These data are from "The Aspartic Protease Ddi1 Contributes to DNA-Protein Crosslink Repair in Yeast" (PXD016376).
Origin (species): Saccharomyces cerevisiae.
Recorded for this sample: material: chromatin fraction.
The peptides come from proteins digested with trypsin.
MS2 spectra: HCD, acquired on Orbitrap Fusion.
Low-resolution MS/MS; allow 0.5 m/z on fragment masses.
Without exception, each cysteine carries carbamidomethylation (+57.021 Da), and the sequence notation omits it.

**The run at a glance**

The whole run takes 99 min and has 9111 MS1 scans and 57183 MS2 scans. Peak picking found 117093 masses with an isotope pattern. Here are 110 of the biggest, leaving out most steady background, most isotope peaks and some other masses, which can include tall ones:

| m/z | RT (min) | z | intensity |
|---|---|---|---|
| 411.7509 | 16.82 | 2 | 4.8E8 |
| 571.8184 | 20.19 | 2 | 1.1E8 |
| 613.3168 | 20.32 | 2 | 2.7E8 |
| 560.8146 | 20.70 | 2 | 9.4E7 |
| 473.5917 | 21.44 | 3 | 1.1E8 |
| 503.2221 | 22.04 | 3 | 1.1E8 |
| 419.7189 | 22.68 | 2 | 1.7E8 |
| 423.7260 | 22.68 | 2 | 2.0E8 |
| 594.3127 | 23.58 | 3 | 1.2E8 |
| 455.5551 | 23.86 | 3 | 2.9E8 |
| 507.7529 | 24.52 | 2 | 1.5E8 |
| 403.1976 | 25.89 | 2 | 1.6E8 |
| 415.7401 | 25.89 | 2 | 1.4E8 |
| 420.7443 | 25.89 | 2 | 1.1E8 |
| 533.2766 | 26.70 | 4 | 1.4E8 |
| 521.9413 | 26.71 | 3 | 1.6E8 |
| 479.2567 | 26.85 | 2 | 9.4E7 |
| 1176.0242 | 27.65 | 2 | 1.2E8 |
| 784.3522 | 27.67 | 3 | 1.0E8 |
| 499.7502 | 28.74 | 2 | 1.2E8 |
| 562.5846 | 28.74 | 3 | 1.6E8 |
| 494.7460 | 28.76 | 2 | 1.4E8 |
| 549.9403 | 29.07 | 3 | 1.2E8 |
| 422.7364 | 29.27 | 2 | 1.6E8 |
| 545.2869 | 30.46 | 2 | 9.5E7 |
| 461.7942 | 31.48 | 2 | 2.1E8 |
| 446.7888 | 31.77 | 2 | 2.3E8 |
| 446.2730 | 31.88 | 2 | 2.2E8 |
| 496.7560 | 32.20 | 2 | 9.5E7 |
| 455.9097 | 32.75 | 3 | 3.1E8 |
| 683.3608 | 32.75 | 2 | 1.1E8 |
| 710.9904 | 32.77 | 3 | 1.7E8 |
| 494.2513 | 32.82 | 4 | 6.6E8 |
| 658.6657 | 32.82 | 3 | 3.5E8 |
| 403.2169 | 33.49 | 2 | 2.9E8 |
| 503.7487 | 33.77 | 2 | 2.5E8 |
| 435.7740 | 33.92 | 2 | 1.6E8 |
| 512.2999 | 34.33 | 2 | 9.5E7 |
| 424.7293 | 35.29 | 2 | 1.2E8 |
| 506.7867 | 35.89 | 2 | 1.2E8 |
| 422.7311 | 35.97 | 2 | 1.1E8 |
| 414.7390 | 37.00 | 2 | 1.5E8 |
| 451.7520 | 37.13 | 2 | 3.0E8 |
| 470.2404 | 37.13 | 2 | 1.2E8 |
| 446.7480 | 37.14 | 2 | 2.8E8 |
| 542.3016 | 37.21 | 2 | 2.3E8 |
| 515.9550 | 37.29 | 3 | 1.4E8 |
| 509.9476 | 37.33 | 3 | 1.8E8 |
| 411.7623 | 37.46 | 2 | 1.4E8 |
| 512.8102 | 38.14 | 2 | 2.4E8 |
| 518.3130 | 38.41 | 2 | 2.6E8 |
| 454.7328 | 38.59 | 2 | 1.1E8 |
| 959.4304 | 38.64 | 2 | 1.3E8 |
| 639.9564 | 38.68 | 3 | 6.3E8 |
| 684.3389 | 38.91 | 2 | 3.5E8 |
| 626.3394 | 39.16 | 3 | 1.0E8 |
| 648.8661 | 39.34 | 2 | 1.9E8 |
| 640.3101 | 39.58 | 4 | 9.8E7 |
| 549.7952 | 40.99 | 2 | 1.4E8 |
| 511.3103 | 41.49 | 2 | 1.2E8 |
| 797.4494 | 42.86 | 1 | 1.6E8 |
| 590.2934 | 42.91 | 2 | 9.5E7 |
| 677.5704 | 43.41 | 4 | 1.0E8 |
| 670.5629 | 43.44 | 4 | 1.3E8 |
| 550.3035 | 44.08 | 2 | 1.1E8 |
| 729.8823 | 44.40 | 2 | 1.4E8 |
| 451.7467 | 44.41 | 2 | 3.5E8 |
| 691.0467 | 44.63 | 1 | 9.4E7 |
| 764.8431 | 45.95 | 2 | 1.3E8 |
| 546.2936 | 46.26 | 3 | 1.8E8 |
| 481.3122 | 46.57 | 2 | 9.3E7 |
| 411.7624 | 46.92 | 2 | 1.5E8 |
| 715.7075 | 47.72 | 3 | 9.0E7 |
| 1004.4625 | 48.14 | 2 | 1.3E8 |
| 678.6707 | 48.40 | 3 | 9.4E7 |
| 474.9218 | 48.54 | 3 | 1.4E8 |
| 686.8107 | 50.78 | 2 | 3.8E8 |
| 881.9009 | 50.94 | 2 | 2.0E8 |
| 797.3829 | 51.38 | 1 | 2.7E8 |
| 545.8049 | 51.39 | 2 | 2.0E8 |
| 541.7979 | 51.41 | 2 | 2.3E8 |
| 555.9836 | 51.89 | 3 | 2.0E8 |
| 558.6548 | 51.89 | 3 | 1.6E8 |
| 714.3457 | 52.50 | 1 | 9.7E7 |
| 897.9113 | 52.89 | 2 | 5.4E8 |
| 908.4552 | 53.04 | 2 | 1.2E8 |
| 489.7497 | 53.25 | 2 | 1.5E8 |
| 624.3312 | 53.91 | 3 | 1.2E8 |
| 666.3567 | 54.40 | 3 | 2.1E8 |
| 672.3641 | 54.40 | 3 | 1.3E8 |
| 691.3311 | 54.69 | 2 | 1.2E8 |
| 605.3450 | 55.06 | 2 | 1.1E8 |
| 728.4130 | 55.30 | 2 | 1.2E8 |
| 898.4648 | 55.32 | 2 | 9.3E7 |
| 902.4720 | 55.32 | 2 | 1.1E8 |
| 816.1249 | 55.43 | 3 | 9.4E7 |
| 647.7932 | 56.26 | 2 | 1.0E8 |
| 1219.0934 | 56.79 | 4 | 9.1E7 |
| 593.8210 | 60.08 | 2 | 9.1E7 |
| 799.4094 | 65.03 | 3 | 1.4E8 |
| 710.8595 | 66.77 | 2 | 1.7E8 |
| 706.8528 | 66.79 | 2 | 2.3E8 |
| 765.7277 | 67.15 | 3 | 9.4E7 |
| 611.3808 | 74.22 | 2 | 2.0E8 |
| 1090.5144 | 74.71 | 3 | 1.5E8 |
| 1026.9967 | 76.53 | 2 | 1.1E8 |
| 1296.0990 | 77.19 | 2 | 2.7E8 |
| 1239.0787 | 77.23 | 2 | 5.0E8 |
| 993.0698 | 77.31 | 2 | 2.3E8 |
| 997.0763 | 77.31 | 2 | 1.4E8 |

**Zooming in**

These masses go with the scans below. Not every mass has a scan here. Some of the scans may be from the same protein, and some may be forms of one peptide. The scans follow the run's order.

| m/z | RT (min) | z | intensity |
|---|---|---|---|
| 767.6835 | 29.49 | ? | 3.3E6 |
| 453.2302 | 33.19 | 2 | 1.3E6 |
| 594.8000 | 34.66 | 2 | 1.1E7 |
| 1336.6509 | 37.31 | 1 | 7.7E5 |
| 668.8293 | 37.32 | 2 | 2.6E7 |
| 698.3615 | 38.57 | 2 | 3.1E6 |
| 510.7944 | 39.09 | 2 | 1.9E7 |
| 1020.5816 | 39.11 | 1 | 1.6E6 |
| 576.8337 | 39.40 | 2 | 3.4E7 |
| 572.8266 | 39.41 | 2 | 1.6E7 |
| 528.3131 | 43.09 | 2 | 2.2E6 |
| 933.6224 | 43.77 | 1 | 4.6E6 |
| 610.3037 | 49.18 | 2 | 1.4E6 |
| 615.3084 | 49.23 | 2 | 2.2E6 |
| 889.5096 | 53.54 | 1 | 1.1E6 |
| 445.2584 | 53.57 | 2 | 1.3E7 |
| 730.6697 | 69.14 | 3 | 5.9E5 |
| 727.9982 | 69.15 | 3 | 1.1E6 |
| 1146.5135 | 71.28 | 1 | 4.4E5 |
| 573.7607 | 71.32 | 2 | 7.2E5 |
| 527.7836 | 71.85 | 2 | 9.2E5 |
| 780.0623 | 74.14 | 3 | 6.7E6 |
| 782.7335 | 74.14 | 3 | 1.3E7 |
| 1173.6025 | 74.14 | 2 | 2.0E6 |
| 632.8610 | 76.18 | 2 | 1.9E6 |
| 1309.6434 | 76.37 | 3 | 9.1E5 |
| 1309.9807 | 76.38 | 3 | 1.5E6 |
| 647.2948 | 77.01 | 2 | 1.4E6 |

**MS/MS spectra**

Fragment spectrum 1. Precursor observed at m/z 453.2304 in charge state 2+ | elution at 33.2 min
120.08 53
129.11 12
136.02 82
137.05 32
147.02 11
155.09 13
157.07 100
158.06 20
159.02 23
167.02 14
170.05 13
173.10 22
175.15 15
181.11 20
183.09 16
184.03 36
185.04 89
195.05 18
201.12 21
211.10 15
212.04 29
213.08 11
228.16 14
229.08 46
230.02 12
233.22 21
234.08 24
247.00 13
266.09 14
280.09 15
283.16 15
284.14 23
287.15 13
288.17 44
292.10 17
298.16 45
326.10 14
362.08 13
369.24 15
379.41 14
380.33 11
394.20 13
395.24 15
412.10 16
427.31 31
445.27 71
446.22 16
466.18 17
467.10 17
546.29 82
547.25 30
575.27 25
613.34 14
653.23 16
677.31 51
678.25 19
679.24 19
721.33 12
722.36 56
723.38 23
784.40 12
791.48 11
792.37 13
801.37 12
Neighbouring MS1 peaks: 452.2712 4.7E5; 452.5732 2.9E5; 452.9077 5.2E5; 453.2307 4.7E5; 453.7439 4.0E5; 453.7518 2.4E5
Matched peaks:
185.04: y_1 +R(+10)
298.16: y_2 +I
445.27: y_3 +F
546.29: y_4 +T
677.31: y_5 +M
791.48: y_6 +N
229.08: b_2 +NN
721.33: b_6
427.31: y_3-H2O
211.10: b_2-H2O
212.04: b_2-NH3
201.12: a_2
120.08: immonium F
446.22: y_3+i
547.25: y_4+i
678.25: y_5+i
Best match: NNMTFIR(+10) - very strong, 99%

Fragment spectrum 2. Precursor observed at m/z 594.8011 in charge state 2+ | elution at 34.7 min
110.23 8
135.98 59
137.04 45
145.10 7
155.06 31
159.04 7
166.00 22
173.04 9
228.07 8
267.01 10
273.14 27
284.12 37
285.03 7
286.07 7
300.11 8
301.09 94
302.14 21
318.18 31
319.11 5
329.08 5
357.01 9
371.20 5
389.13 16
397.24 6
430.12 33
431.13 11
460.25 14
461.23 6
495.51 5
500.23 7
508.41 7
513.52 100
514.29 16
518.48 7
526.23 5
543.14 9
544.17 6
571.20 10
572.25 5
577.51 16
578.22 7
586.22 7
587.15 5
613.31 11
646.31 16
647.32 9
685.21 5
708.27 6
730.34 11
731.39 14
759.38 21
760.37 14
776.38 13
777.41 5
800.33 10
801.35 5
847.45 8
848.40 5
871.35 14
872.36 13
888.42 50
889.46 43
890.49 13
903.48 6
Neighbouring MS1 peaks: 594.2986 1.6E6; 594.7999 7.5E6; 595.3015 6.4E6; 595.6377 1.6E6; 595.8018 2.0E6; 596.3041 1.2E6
Matched peaks:
155.06: y_1 +K(+8)
318.18: y_2 +Y
389.13: y_3 +A
460.25: y_4 +A
646.31: y_5 +W
759.38: y_6 +I
888.42: y_7 +E
513.52: y_8^2 +H
301.09: b_2 +YH
430.12: b_3 +E
543.14: b_4 +I
800.33: b_6 +WA
871.35: b_7 +A
300.11: y_2-H2O
371.20: y_3-H2O
526.23: b_4-NH3
273.14: a_2
159.04: immonium W
431.13: b_3+i
461.23: y_4+i
760.37: y_6+i
801.35: b_6+i
Best match: YHEIWAAYK(+8) - very strong, 99%

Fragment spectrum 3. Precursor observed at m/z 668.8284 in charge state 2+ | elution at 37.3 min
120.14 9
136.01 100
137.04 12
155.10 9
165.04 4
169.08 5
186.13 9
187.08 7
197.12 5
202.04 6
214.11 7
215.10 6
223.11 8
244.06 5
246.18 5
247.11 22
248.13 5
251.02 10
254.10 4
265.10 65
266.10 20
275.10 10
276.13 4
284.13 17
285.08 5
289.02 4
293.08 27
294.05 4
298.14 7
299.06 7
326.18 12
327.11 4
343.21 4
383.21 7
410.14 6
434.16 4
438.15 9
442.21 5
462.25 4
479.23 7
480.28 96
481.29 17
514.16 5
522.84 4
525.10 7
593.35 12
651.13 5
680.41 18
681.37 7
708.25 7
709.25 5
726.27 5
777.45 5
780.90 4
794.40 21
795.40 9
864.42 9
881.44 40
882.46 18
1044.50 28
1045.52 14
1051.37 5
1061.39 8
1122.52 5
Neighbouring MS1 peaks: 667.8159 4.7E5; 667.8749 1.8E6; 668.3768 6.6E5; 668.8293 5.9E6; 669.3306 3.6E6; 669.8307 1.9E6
Matched peaks:
155.10: y_1 +K(+8)
284.13: y_2 +E
383.21: y_3 +V
480.28: y_4 +P
593.35: y_5 +L
680.41: y_6 +S
794.40: y_7 +N
881.44: y_8 +S
1044.50: y_9 +Y
522.84: y_9^2
293.08: b_2 +EY
462.25: y_4-H2O
777.45: y_7-NH3
864.42: y_8-NH3
275.10: b_2-H2O
438.15: b_3-H2O
525.10: b_4-H2O
726.27: b_6-H2O
265.10: a_2
136.01: immonium Y
481.29: y_4+i
681.37: y_6+i
795.40: y_7+i
882.46: y_8+i
1045.52: y_9+i
Best match: EYYSNSLPVEK(+8) - very strong, 99%

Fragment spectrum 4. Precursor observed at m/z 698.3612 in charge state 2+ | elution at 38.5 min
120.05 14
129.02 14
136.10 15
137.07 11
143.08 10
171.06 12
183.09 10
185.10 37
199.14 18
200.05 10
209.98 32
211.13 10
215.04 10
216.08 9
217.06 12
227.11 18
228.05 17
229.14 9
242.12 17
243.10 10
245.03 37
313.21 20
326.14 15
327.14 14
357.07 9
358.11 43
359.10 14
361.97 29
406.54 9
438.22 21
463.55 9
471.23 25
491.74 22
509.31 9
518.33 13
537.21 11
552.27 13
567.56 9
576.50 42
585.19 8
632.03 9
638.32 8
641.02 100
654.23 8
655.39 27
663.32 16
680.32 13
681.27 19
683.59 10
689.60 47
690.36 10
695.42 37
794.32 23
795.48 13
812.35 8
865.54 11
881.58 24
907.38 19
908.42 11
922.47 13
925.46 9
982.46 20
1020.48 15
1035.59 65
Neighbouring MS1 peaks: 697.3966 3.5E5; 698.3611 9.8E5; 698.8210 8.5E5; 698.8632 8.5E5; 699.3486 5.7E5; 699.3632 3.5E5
Matched peaks:
185.10: y_1 +R(+10)
438.22: y_3 +SR(+10)
552.27: y_4 +N
681.27: y_5 +E
812.35: y_6 +M
925.46: y_7 +L
576.50: y_9^2 +IL
641.02: y_10^2 +E
245.03: b_2 +DE
358.11: b_3 +I
471.23: b_4 +L
663.32: y_5-H2O
794.32: y_6-H2O
907.38: y_7-H2O
1020.48: y_8-H2O
227.11: b_2-H2O
217.06: a_2
689.60: parent-H2O^2
359.10: b_3+i
795.48: y_6-H2O+i
Best match: DEILLMENSR(+10)R(+10) - very strong, 99%

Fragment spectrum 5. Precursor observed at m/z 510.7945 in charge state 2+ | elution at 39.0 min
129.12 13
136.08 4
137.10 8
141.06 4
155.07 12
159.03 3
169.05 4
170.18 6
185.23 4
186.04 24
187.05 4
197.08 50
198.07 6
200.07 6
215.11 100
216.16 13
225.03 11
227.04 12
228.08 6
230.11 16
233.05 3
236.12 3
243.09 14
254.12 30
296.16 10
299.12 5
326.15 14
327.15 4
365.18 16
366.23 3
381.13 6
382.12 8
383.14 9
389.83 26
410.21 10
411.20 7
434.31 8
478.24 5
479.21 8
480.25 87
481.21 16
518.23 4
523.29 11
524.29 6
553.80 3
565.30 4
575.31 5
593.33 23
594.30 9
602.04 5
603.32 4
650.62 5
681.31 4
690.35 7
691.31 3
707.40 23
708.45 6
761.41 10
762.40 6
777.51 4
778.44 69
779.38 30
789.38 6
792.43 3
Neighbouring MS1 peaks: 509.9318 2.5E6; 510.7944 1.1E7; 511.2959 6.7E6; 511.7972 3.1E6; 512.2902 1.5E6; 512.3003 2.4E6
Matched peaks:
155.07: y_1 +K(+8)
254.12: y_2 +V
383.14: y_3 +E
480.25: y_4 +P
593.33: y_5 +L
707.40: y_6 +N
778.44: y_7 +A
389.83: y_7^2
243.09: b_2 +EI
137.10: y_1-H2O
236.12: y_2-H2O
365.18: y_3-H2O
575.31: y_5-H2O
690.35: y_6-NH3
761.41: y_7-NH3
225.03: b_2-H2O
296.16: b_3-H2O
410.21: b_4-H2O
523.29: b_5-H2O
215.11: a_2
481.21: y_4+i
594.30: y_5+i
691.31: y_6-NH3+i
708.45: y_6+i
762.40: y_7-NH3+i
779.38: y_7+i
Best match: EIANLPEVK(+8) - very strong, 99%

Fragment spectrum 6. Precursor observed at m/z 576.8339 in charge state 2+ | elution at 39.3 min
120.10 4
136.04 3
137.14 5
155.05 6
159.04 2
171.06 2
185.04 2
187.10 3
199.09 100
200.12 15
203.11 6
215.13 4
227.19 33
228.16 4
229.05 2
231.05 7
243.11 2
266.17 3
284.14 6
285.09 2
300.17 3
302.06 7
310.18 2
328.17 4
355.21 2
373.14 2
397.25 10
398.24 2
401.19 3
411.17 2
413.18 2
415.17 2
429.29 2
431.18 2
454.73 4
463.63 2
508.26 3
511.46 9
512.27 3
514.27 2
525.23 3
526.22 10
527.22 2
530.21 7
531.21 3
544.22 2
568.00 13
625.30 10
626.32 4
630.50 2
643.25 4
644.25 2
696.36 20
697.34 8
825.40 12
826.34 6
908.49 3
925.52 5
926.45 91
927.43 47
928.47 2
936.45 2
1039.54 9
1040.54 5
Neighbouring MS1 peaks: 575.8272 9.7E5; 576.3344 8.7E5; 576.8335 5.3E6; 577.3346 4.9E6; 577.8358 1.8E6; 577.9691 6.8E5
Matched peaks:
155.05: y_1 +K(+8)
284.14: y_2 +E
397.25: y_3 +I
526.22: y_4 +E
625.30: y_5 +V
696.36: y_6 +A
825.40: y_7 +E
413.18: y_7^2
926.45: y_8 +T
1039.54: y_9 +I
227.19: b_2 +II
328.17: b_3 +T
137.14: y_1-H2O
266.17: y_2-H2O
508.26: y_4-H2O
908.49: y_8-H2O
511.46: y_9-H2O^2
310.18: b_3-H2O
199.09: a_2
300.17: a_3
429.29: a_4
568.00: parent-H2O^2
398.24: y_3+i
527.22: y_4+i
626.32: y_5+i
697.34: y_6+i
826.34: y_7+i
927.43: y_8+i
1040.54: y_9+i
Best match: IITEAVEIEK(+8) - very strong, 99%

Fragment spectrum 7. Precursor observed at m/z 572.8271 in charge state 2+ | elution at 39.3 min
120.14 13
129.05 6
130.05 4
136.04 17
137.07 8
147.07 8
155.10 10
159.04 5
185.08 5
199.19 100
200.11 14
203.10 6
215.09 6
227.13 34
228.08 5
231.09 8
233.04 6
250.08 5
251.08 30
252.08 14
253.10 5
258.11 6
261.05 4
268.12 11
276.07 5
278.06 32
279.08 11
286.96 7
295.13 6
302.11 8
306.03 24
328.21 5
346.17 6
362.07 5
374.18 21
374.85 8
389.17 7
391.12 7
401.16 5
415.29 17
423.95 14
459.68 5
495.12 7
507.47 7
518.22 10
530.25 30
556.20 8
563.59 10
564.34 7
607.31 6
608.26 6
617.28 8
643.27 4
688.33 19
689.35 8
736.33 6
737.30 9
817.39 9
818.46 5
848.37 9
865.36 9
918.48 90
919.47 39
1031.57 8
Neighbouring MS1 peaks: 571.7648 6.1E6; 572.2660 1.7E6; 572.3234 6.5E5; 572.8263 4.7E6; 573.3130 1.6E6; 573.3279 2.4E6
Relative to scan 6, the neutral mass is about 8.01 Da lighter. The peaks in common include scan 6's b_2 and b_3. Shifted by that mass: scan 6's y_1 to 147.07, y_2 to 276.07, y_3 to 389.17, y_4 to 518.22, y_5 to 617.28.
Matched peaks:
147.07: y_1 +K
276.07: y_2 +E
389.17: y_3 +I
518.22: y_4 +E
617.28: y_5 +V
688.33: y_6 +A
817.39: y_7 +E
918.48: y_8 +T
459.68: y_8^2
1031.57: y_9 +I
227.13: b_2 +II
328.21: b_3 +T
129.05: y_1-H2O
258.11: y_2-H2O
199.19: a_2
563.59: parent-H2O^2
689.35: y_6+i
818.46: y_7+i
919.47: y_8+i
Best match: IITEAVEIEK - very strong, 99%

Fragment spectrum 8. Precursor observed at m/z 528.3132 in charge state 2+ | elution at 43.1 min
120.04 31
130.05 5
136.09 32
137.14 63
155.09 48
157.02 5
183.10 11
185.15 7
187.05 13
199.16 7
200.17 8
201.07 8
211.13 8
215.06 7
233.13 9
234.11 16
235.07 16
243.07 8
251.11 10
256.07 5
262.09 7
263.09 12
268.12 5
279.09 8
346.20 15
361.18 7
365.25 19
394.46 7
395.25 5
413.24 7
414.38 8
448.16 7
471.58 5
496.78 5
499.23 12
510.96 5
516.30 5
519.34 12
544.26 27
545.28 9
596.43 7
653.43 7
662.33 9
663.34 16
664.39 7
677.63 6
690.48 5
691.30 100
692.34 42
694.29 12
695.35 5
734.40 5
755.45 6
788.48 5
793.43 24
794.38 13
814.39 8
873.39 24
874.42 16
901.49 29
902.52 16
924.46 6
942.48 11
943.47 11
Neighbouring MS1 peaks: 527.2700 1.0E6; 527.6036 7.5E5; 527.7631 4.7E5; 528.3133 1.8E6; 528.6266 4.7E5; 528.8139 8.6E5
Matched peaks:
155.09: y_1 +K(+8)
268.12: y_2 +I
365.25: y_3 +P
413.24: b_3 +R(+10)FV
544.26: b_4 +M
691.30: b_5 +F
346.20: b_5^2
788.48: b_6 +P
901.49: b_7 +I
137.14: y_1-H2O
251.11: y_2-NH3
516.30: a_4
663.34: a_5
519.34: parent-H2O^2
120.04: immonium F
545.28: b_4+i
692.34: b_5+i
902.52: b_7+i
Best match: R(+10)FVMFPIK(+8) - very strong, 99%

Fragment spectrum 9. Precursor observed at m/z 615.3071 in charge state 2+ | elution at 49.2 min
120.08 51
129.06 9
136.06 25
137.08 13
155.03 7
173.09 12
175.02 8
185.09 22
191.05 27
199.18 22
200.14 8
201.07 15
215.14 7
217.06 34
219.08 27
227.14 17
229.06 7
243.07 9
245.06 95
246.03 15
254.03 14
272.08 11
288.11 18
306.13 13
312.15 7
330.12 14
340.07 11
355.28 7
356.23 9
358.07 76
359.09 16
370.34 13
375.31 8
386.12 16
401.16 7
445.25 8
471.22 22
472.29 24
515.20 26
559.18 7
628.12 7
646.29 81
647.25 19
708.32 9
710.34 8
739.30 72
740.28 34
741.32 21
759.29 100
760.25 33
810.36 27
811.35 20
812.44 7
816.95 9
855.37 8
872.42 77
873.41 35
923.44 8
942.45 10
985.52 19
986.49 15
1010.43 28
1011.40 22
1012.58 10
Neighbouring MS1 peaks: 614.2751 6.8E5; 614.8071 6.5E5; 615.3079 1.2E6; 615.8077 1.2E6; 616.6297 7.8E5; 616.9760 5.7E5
Compared with scan 4, this peptide measures about 166.11 Da lighter. The peaks in common include scan 4's b_2, b_3, b_4 and y_1. Shifted by that mass: scan 4's y_3 to 272.08 (y_2 here), y_4 to 386.12 (y_3 here), y_5 to 515.20 (y_4 here), y_6 to 646.29 (y_5 here), y_7 to 759.29 (y_6 here).
Matched peaks:
185.09: y_1 +R(+10)
272.08: y_2 +S
386.12: y_3 +N
515.20: y_4 +E
646.29: y_5 +M
759.29: y_6 +L
872.42: y_7 +L
985.52: y_8 +I
245.06: b_2 +DE
358.07: b_3 +I
471.22: b_4 +L
628.12: y_5-H2O
855.37: y_7-NH3
227.14: b_2-H2O
340.07: b_3-H2O
217.06: a_2
330.12: a_3
359.09: b_3+i
647.25: y_5+i
760.25: y_6+i
873.41: y_7+i
986.49: y_8+i
Best match: DEILLMENSR(+10) - very strong, 99%

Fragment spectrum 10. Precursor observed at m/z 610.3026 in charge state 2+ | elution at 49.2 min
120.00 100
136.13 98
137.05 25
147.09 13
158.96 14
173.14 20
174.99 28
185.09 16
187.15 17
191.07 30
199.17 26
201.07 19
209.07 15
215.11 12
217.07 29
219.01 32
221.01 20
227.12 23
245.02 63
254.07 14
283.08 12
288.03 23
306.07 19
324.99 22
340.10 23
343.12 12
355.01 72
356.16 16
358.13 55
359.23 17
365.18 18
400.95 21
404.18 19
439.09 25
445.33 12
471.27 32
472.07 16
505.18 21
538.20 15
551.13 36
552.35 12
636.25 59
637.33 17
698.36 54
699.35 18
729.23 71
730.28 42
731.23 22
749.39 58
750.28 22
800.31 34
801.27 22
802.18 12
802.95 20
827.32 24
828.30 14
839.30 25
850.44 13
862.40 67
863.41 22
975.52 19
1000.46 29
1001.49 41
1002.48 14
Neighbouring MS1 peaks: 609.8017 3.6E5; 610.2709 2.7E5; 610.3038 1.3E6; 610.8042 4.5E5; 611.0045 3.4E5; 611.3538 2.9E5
Compared with scan 9, this peptide measures about 10.01 Da lighter. The peaks in common include scan 9's b_2, b_3 and b_4. Moved by the same mass: that scan's y_1 to 174.99, y_4 to 505.18, y_5 to 636.25, y_6 to 749.39, y_7 to 862.40.
Matched peaks:
174.99: y_1 +R
505.18: y_4 +ENS
636.25: y_5 +M
749.39: y_6 +L
862.40: y_7 +L
975.52: y_8 +I
245.02: b_2 +DE
358.13: b_3 +I
471.27: b_4 +L
227.12: b_2-H2O
340.10: b_3-H2O
217.07: a_2
359.23: b_3+i
637.33: y_5+i
750.28: y_6+i
863.41: y_7+i
Best match: DEILLMENSR - very strong, 99%

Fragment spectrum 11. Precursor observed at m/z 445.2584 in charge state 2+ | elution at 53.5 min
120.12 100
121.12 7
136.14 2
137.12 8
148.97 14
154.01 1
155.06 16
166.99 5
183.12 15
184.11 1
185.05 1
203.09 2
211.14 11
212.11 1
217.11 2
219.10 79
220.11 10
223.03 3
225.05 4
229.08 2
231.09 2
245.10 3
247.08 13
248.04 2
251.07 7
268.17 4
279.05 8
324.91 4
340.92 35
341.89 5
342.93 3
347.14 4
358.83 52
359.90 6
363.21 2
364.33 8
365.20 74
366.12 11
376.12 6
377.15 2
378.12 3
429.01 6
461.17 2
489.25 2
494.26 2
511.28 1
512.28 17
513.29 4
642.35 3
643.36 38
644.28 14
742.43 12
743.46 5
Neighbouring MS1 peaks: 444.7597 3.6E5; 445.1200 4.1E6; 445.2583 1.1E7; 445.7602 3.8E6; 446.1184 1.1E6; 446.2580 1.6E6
Relative to scan 8, the neutral mass is about 166.11 Da lighter. Recurring here: scan 8's y_1, y_2 and y_3. Moved by the same mass: that scan's b_3 to 247.08 (b_2 here), b_4 to 378.12 (b_3 here).
Matched peaks:
155.06: y_1 +K(+8)
268.17: y_2 +I
365.20: y_3 +P
512.28: y_4 +F
643.36: y_5 +M
742.43: y_6 +V
247.08: b_2 +FV
378.12: b_3 +M
137.12: y_1-H2O
251.07: y_2-NH3
347.14: y_3-H2O
494.26: y_4-H2O
229.08: b_2-H2O
219.10: a_2
366.12: y_3+i
513.29: y_4+i
644.28: y_5+i
743.46: y_6+i
Best match: FVMFPIK(+8) - very strong, 99%

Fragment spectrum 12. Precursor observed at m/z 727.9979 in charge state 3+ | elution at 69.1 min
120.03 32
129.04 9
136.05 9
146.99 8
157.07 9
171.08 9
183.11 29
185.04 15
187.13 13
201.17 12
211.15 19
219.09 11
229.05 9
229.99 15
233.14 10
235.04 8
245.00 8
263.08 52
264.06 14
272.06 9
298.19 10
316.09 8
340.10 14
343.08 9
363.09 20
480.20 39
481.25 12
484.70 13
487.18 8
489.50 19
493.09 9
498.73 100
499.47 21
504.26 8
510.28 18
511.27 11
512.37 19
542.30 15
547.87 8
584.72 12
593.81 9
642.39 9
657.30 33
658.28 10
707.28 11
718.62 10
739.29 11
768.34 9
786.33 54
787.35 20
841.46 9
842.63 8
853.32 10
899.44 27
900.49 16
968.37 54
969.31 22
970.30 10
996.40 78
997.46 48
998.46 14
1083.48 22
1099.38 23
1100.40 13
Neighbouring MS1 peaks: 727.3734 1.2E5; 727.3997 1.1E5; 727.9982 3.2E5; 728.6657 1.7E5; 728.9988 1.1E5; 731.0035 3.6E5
Matched peaks:
146.99: y_1 +K
363.09: y_3 +SE
510.28: y_4 +F
657.30: y_5 +F
786.33: y_6 +E
899.44: y_7 +L
996.40: y_8 +P
498.73: y_8^2
1083.48: y_9 +S
542.30: y_9^2
229.99: b_2 +ND
343.08: b_3 +I
480.20: b_4 +H
853.32: b_7 +PFE
968.37: b_8 +D
484.70: b_8^2
1099.38: b_9 +M
593.81: b_10^2 +S
642.39: b_11^2 +P
129.04: y_1-H2O
768.34: y_6-H2O
707.28: b_6-NH3
584.72: b_10-H2O^2
120.03: immonium F
481.25: b_4+i
658.28: y_5+i
787.35: y_6+i
900.49: y_7+i
969.31: b_8+i
997.46: y_8+i
1100.40: b_9+i
Best match: NDIHPFEDMSPLEFFSEK - very strong, 99%

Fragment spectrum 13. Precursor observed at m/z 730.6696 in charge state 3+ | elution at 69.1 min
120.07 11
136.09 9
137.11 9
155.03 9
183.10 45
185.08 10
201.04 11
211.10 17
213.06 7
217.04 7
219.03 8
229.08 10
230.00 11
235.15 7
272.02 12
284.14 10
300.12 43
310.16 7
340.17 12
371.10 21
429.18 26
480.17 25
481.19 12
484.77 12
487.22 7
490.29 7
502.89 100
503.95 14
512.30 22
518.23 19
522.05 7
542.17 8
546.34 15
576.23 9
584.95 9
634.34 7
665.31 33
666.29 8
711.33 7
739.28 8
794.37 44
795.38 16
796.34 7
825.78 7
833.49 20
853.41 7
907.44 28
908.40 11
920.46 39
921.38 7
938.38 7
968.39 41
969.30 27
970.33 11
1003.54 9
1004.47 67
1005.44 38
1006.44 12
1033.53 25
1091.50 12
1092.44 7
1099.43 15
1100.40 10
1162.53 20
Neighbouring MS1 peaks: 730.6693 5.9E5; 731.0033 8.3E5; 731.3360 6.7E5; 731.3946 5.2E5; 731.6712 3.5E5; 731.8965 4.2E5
Against scan 12, the neutral mass is about 8.02 Da heavier. The peaks in common include scan 12's b_2, b_4, b_7, b_8, b_8^2 and b_9. Moved by the same mass: scan 12's y_1 to 155.03, y_3 to 371.10, y_4 to 518.23, y_5 to 665.31, y_6 to 794.37.
Matched peaks:
155.03: y_1 +K(+8)
284.14: y_2 +E
371.10: y_3 +S
518.23: y_4 +F
665.31: y_5 +F
794.37: y_6 +E
907.44: y_7 +L
1004.47: y_8 +P
502.89: y_8^2
1091.50: y_9 +S
546.34: y_9^2
230.00: b_2 +ND
480.17: b_4 +IH
853.41: b_7 +PFE
968.39: b_8 +D
484.77: b_8^2
1099.43: b_9 +M
213.06: b_2-NH3
584.95: b_10-H2O^2
120.07: immonium F
666.29: y_5+i
795.38: y_6+i
908.40: y_7+i
969.30: b_8+i
1005.44: y_8+i
1092.44: y_9+i
1100.40: b_9+i
Best match: NDIHPFEDMSPLEFFSEK(+8) - very strong, 99%

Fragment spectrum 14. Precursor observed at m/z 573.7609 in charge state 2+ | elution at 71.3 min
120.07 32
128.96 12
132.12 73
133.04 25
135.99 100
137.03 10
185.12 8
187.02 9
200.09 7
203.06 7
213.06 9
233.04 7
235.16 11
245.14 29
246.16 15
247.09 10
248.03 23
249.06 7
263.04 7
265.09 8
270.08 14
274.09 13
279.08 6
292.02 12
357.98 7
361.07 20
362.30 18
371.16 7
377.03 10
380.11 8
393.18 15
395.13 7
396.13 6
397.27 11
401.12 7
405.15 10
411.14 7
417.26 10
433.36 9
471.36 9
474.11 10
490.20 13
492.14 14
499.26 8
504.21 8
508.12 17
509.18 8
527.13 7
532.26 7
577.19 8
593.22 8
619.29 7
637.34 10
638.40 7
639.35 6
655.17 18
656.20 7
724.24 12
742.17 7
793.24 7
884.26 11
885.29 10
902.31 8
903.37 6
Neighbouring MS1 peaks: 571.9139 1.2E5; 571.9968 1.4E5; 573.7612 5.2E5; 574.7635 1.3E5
Matched peaks:
132.12: y_1 +L
245.14: y_2 +L
405.15: y_3 +C
492.14: y_4 +S
128.96: b_2 +GA
292.02: b_3 +Y
393.18: b_4 +T
508.12: b_5 +D
655.17: b_6 +F
742.17: b_7 +S
902.31: b_8 +C
474.11: y_4-H2O
274.09: b_3-H2O
490.20: b_5-H2O
724.24: b_7-H2O
884.26: b_8-H2O
120.07: immonium F
135.99: immonium Y
656.20: b_6+i
Best match: GAYTDFSCLL - very strong, 99%

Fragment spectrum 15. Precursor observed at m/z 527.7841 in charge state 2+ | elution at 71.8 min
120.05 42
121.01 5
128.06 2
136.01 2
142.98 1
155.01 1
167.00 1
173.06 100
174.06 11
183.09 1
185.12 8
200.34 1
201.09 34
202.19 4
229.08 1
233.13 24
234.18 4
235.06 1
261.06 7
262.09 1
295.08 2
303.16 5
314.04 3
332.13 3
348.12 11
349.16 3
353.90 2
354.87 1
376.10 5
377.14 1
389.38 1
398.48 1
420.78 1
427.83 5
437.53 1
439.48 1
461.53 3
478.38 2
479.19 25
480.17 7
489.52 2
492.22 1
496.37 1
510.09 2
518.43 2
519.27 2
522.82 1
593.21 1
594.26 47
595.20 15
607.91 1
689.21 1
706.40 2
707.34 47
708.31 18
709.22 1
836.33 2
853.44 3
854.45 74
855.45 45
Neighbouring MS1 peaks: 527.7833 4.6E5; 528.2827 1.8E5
Matched peaks:
185.12: y_1 +R(+10)
332.13: y_2 +F
479.19: y_3 +F
594.26: y_4 +D
707.34: y_5 +L
854.45: y_6 +F
427.83: y_6^2
201.09: b_2 +SL
348.12: b_3 +F
836.33: y_6-H2O
173.06: a_2
120.05: immonium F
480.17: y_3+i
595.20: y_4+i
708.31: y_5+i
855.45: y_6+i
Best match: SLFLDFFR(+10) - very strong, 99%

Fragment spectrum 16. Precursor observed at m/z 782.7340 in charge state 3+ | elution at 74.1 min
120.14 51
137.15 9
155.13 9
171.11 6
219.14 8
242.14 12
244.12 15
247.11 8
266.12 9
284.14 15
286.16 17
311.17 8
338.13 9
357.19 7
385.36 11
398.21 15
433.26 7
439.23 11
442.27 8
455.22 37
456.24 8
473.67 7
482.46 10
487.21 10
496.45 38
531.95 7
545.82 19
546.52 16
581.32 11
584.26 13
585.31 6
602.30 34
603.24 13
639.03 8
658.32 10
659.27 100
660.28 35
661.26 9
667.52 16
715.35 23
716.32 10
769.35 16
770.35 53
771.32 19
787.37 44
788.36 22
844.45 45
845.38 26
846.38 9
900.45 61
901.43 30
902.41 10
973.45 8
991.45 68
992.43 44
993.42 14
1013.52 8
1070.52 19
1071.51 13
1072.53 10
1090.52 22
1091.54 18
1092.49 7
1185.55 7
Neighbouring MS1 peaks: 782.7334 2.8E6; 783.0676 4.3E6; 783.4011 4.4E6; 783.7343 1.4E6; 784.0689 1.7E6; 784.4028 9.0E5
Matched peaks:
155.13: y_1 +K(+8)
284.14: y_2 +E
398.21: y_3 +N
455.22: y_4 +G
659.27: y_6 +GF
787.37: y_7 +Q
900.45: y_8 +L
1013.52: y_9 +L
1070.52: y_10 +G
1185.55: y_11 +D
338.13: b_3 +SIH
439.23: b_4 +T
715.35: b_6 +YI
991.45: b_8 +EF
496.45: b_8^2
1090.52: b_9 +V
545.82: b_9^2
581.32: b_10^2 +A
639.03: b_11^2 +D
667.52: b_12^2 +G
137.15: y_1-H2O
266.12: y_2-H2O
219.14: y_4-H2O^2
769.35: y_7-H2O
770.35: y_7-NH3
973.45: b_8-H2O
658.32: b_12-H2O^2
602.30: y_5 or b_5
844.45: b_7 or b_15^2
120.14: immonium F
456.24: y_4+i
660.28: y_6+i
716.32: b_6+i
771.32: y_7-NH3+i
788.36: y_7+i
901.43: y_8+i
992.43: b_8+i
1071.51: y_10+i
1091.54: b_9+i
Best match: SIHTYIEFVADGLLQGFGNEK(+8) - very strong, 99%

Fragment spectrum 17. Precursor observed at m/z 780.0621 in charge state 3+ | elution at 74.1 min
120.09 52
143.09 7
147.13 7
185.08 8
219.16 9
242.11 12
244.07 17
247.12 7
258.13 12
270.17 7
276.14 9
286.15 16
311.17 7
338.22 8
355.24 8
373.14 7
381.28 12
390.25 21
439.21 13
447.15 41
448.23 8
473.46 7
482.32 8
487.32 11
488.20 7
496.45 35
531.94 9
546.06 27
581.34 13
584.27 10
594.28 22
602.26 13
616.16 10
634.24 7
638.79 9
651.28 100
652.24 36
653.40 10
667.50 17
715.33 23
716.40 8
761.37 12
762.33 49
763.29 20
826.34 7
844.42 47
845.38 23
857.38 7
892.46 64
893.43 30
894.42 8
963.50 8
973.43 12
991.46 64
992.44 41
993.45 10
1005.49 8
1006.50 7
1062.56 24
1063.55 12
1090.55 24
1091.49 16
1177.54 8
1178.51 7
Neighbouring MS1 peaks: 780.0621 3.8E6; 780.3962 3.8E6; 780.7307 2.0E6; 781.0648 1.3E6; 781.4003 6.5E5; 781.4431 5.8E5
Compared with scan 16, this peptide measures about 8.02 Da lighter. The peaks in common include scan 16's b_6, b_8, b_8^2, b_9, b_9^2, b_10^2, b_11^2 and b_12^2. Shifted by that mass: scan 16's y_1 to 147.13, y_2 to 276.14, y_3 to 390.25, y_4 to 447.15, y_6 to 651.28.
Matched peaks:
147.13: y_1 +K
276.14: y_2 +E
390.25: y_3 +N
447.15: y_4 +G
594.28: y_5 +F
651.28: y_6 +G
892.46: y_8 +LQ
1005.49: y_9 +L
1062.56: y_10 +G
531.94: y_10^2
1177.54: y_11 +D
338.22: b_3 +SIH
439.21: b_4 +T
602.26: b_5 +Y
715.33: b_6 +I
991.46: b_8 +EF
496.45: b_8^2
1090.55: b_9 +V
546.06: b_9^2
581.34: b_10^2 +A
638.79: b_11^2 +D
667.50: b_12^2 +G
258.13: y_2-H2O
373.14: y_3-NH3
634.24: y_6-NH3
761.37: y_7-H2O
762.33: y_7-NH3
584.27: b_5-H2O
826.34: b_7-H2O
973.43: b_8-H2O
963.50: a_8
844.42: b_7 or b_15^2
120.09: immonium F
448.23: y_4+i
652.24: y_6+i
716.40: b_6+i
763.29: y_7-NH3+i
893.43: y_8+i
992.44: b_8+i
1063.55: y_10+i
1091.49: b_9+i
1178.51: y_11+i
Best match: SIHTYIEFVADGLLQGFGNEK - very strong, 99%

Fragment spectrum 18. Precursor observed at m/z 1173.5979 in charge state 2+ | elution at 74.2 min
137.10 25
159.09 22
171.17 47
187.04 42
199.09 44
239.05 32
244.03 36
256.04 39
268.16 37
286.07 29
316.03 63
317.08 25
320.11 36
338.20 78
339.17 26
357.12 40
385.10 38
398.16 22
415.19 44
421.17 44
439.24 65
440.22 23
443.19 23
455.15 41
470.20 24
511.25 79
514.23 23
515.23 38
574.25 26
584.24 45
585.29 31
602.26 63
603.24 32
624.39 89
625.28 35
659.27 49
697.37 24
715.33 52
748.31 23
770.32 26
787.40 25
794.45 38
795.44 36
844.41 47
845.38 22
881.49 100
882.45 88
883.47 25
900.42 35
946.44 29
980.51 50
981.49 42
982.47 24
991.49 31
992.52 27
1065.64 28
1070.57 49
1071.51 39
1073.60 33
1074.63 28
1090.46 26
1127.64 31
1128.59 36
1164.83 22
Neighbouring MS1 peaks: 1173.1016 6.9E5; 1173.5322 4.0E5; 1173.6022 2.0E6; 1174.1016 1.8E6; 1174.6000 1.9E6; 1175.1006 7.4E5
Same neutral mass as scan 16, in a different charge state and at about the same time. The peaks in common include that scan's b_8, b_9, y_3, y_4, y_6, y_7, y_8 and y_10.
Matched peaks:
398.16: y_3 +NEK(+8)
455.15: y_4 +G
659.27: y_6 +GF
787.40: y_7 +Q
900.42: y_8 +L
1070.57: y_10 +GL
1073.60: y_19^2
338.20: b_3 +SIH
439.24: b_4 +T
715.33: b_6 +YI
844.41: b_7 +E
991.49: b_8 +F
1090.46: b_9 +V
946.44: b_17^2
137.10: y_1-H2O
770.32: y_7-NH3
320.11: b_3-H2O
421.17: b_4-H2O
697.37: b_6-H2O
574.25: a_5
602.26: y_5 or b_5
1164.83: parent-H2O^2
440.22: b_4+i
845.38: b_7+i
1071.51: y_10+i
Best match: SIHTYIEFVADGLLQGFGNEK(+8) - very strong, 99%

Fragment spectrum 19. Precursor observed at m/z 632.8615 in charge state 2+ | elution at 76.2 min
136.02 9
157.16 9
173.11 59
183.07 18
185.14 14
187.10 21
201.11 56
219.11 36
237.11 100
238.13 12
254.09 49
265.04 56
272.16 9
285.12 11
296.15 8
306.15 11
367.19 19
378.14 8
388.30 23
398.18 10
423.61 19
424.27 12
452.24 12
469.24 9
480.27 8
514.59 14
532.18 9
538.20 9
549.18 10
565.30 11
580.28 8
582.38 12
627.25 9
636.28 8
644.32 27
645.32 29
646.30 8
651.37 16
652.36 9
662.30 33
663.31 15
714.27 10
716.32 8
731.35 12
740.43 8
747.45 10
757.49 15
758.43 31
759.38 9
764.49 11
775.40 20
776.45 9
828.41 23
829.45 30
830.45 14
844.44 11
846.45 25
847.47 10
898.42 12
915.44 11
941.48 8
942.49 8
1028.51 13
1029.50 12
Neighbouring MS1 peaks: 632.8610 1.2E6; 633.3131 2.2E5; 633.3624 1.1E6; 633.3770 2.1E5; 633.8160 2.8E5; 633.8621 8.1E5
Matched peaks:
219.11: y_2 +IS
306.15: y_3 +S
716.32: y_7
830.45: y_8 +N
265.04: b_2 +TY
378.14: b_3 +I
549.18: b_5 +GN
662.30: b_6 +L
775.40: b_7 +L
846.45: b_8 +A
201.11: y_2-H2O
532.18: b_5-NH3
644.32: b_6-H2O
645.32: b_6-NH3
828.41: b_8-H2O
829.45: b_8-NH3
941.48: b_9-H2O
1028.51: b_10-H2O
237.11: a_2
747.45: a_7
136.02: immonium Y
646.30: b_6-NH3+i
663.31: b_6+i
776.45: b_7+i
847.47: b_8+i
Best match: TYIGNLLALSIS - very strong, 99%

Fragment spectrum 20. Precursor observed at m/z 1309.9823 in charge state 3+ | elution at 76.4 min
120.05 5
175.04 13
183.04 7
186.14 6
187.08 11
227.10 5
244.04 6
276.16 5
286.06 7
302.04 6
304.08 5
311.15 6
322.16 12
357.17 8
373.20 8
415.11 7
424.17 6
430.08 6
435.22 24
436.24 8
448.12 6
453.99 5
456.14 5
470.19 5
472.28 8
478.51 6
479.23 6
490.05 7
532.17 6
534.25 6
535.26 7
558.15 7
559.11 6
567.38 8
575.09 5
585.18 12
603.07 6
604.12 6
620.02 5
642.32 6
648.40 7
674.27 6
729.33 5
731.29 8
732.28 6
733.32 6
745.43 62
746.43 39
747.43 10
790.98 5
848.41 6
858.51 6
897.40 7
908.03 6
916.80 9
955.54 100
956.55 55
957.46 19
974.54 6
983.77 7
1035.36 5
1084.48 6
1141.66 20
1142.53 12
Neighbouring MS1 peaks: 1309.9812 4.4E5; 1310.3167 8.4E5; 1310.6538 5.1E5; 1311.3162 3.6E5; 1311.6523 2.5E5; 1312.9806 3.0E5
Matched peaks:
175.04: y_1 +R
322.16: y_2 +F
435.22: y_3 +L
534.25: y_4 +V
648.40: y_5 +N
745.43: y_6 +P
373.20: y_6^2
858.51: y_7 +L
955.54: y_8 +P
1141.66: y_10 +GE
916.80: y_16^2
187.08: b_2 +GE
731.29: b_7
357.17: b_4-H2O
472.28: b_5-H2O
585.18: b_6-H2O
120.05: immonium F
436.24: y_3+i
746.43: y_6+i
956.55: y_8+i
1142.53: y_10+i
Best match: GESTDLQDVAGLQHVISMTIQGDFQDGEPLPNVLFR as its M+1 isotope - strong, 90%

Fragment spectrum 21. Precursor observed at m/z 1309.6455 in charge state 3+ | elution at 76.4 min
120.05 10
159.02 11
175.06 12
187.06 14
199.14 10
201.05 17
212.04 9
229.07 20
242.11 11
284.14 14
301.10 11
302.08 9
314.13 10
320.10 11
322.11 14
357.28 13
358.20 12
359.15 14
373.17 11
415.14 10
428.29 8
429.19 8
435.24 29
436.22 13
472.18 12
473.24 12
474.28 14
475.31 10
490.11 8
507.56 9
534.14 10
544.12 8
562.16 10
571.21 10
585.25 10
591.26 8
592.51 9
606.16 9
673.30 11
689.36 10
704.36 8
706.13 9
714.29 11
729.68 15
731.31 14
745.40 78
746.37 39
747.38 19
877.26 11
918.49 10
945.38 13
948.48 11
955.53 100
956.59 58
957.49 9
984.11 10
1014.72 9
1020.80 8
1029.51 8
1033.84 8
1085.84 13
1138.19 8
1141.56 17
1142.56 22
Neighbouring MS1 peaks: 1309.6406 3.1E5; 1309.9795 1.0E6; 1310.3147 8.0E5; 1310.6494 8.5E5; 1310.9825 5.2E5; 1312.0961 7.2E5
Matched peaks:
175.06: y_1 +R
322.11: y_2 +F
435.24: y_3 +L
745.40: y_6 +PNV
373.17: y_6^2
955.53: y_8 +PL
1141.56: y_10 +GE
187.06: b_2 +GE
490.11: b_5 +STD
731.31: b_7 +LQ
945.38: b_9 +DV
472.18: b_5-H2O
585.25: b_6-H2O
714.29: b_7-NH3
159.02: a_2
120.05: immonium F
746.37: y_6+i
956.59: y_8+i
Best match: GESTDLQDVAGLQHVISMTIQGDFQDGEPLPNVLFR - strong, 90%

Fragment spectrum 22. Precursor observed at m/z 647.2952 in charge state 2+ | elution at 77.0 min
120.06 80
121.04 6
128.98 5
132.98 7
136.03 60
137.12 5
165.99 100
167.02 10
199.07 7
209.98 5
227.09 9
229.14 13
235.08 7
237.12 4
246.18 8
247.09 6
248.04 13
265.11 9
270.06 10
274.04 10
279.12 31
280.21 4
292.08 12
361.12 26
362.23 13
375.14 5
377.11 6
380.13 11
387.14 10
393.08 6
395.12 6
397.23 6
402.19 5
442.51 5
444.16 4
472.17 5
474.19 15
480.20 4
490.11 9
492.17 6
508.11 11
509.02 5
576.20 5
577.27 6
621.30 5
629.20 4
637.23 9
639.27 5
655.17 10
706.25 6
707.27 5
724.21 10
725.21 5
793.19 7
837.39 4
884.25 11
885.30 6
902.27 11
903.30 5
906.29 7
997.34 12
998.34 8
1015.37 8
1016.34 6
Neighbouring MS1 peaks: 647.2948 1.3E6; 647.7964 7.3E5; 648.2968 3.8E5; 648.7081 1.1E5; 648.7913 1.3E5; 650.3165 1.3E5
Compared with scan 14, the neutral mass is about 147.07 Da heavier. Recurring here: that scan's b_2, b_3, b_4, b_5, b_6 and b_8. Moved by the same mass: scan 14's y_1 to 279.12 (y_2 here), y_4 to 639.27 (y_5 here).
Matched peaks:
165.99: y_1 +F
279.12: y_2 +L
639.27: y_5 +SCL
128.98: b_2 +GA
292.08: b_3 +Y
393.08: b_4 +T
508.11: b_5 +D
655.17: b_6 +F
902.27: b_8 +SC
1015.37: b_9 +L
621.30: y_5-H2O
274.04: b_3-H2O
375.14: b_4-H2O
490.11: b_5-H2O
637.23: b_6-H2O
724.21: b_7-H2O
884.25: b_8-H2O
997.34: b_9-H2O
480.20: a_5
120.06: immonium F
136.03: immonium Y
725.21: b_7-H2O+i
885.30: b_8-H2O+i
903.30: b_8+i
998.34: b_9-H2O+i
1016.34: b_9+i
Best match: GAYTDFSCLLF - very strong, 99%

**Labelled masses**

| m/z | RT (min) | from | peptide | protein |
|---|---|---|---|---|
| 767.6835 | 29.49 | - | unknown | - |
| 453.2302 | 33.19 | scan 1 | NNMTFIR(+10) | RPF2 |
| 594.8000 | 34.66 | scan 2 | YHEIWAAYK(+8) | RNR4 |
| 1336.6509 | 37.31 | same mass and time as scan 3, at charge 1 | EYYSNSLPVEK(+8) | RNR4 |
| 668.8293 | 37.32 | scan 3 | EYYSNSLPVEK(+8) | RNR4 |
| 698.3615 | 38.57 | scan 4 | DEILLMENSR(+10)R(+10) | RNR4 |
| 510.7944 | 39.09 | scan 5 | EIANLPEVK(+8) | RNR4 |
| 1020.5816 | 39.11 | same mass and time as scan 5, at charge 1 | EIANLPEVK(+8) | RNR4 |
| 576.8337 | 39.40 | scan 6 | IITEAVEIEK(+8) | RNR4 |
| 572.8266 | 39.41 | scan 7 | IITEAVEIEK | RNR4 |
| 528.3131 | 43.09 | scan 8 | R(+10)FVMFPIK(+8) | RNR4 |
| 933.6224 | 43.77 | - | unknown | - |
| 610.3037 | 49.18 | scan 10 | DEILLMENSR | RNR4 |
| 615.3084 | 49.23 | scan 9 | DEILLMENSR(+10) | RNR4 |
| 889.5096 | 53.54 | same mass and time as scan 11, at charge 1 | FVMFPIK(+8) | RNR4 |
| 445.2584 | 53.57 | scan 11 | FVMFPIK(+8) | RNR4 |
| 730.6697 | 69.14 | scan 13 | NDIHPFEDMSPLEFFSEK(+8) | RPF2 |
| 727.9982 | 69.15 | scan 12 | NDIHPFEDMSPLEFFSEK | RPF2 |
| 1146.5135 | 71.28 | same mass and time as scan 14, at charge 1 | GAYTDFSCLL | RNR4 |
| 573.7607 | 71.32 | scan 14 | GAYTDFSCLL | RNR4 |
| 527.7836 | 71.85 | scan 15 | SLFLDFFR(+10) | RPF2 |
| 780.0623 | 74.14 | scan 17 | SIHTYIEFVADGLLQGFGNEK | RNR4 |
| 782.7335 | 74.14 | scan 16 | SIHTYIEFVADGLLQGFGNEK(+8) | RNR4 |
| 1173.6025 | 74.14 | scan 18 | SIHTYIEFVADGLLQGFGNEK(+8) | RNR4 |
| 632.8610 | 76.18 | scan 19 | TYIGNLLALSIS | RNR4 |
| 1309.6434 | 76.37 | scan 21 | GESTDLQDVAGLQHVISMTIQGDFQDGEPLPNVLFR | RPF2 |
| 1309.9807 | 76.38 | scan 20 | GESTDLQDVAGLQHVISMTIQGDFQDGEPLPNVLFR as its M+1 isotope | RPF2 |
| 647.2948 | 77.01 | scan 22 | GAYTDFSCLLF | RNR4 |

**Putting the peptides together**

- Scans 1, 12, 13, 15, 20 and 21: 4 peptides of Ribosome biogenesis protein RPF2 (RPF2, P36160). These scans cover residues 64-81, 98-104 and 159-202 of its 344 residues.
- Scans 2, 3, 4, 5, 6, 7, 8, 9, 10, 11, 14, 16, 17, 18, 19 and 22: 12 peptides of Ribonucleoside-diphosphate reductase small chain 2 (RNR4, P49723). These scans cover residues 24-50, 80-91, 150-158, 221-231, 246-266 and 273-293 of its 345 residues.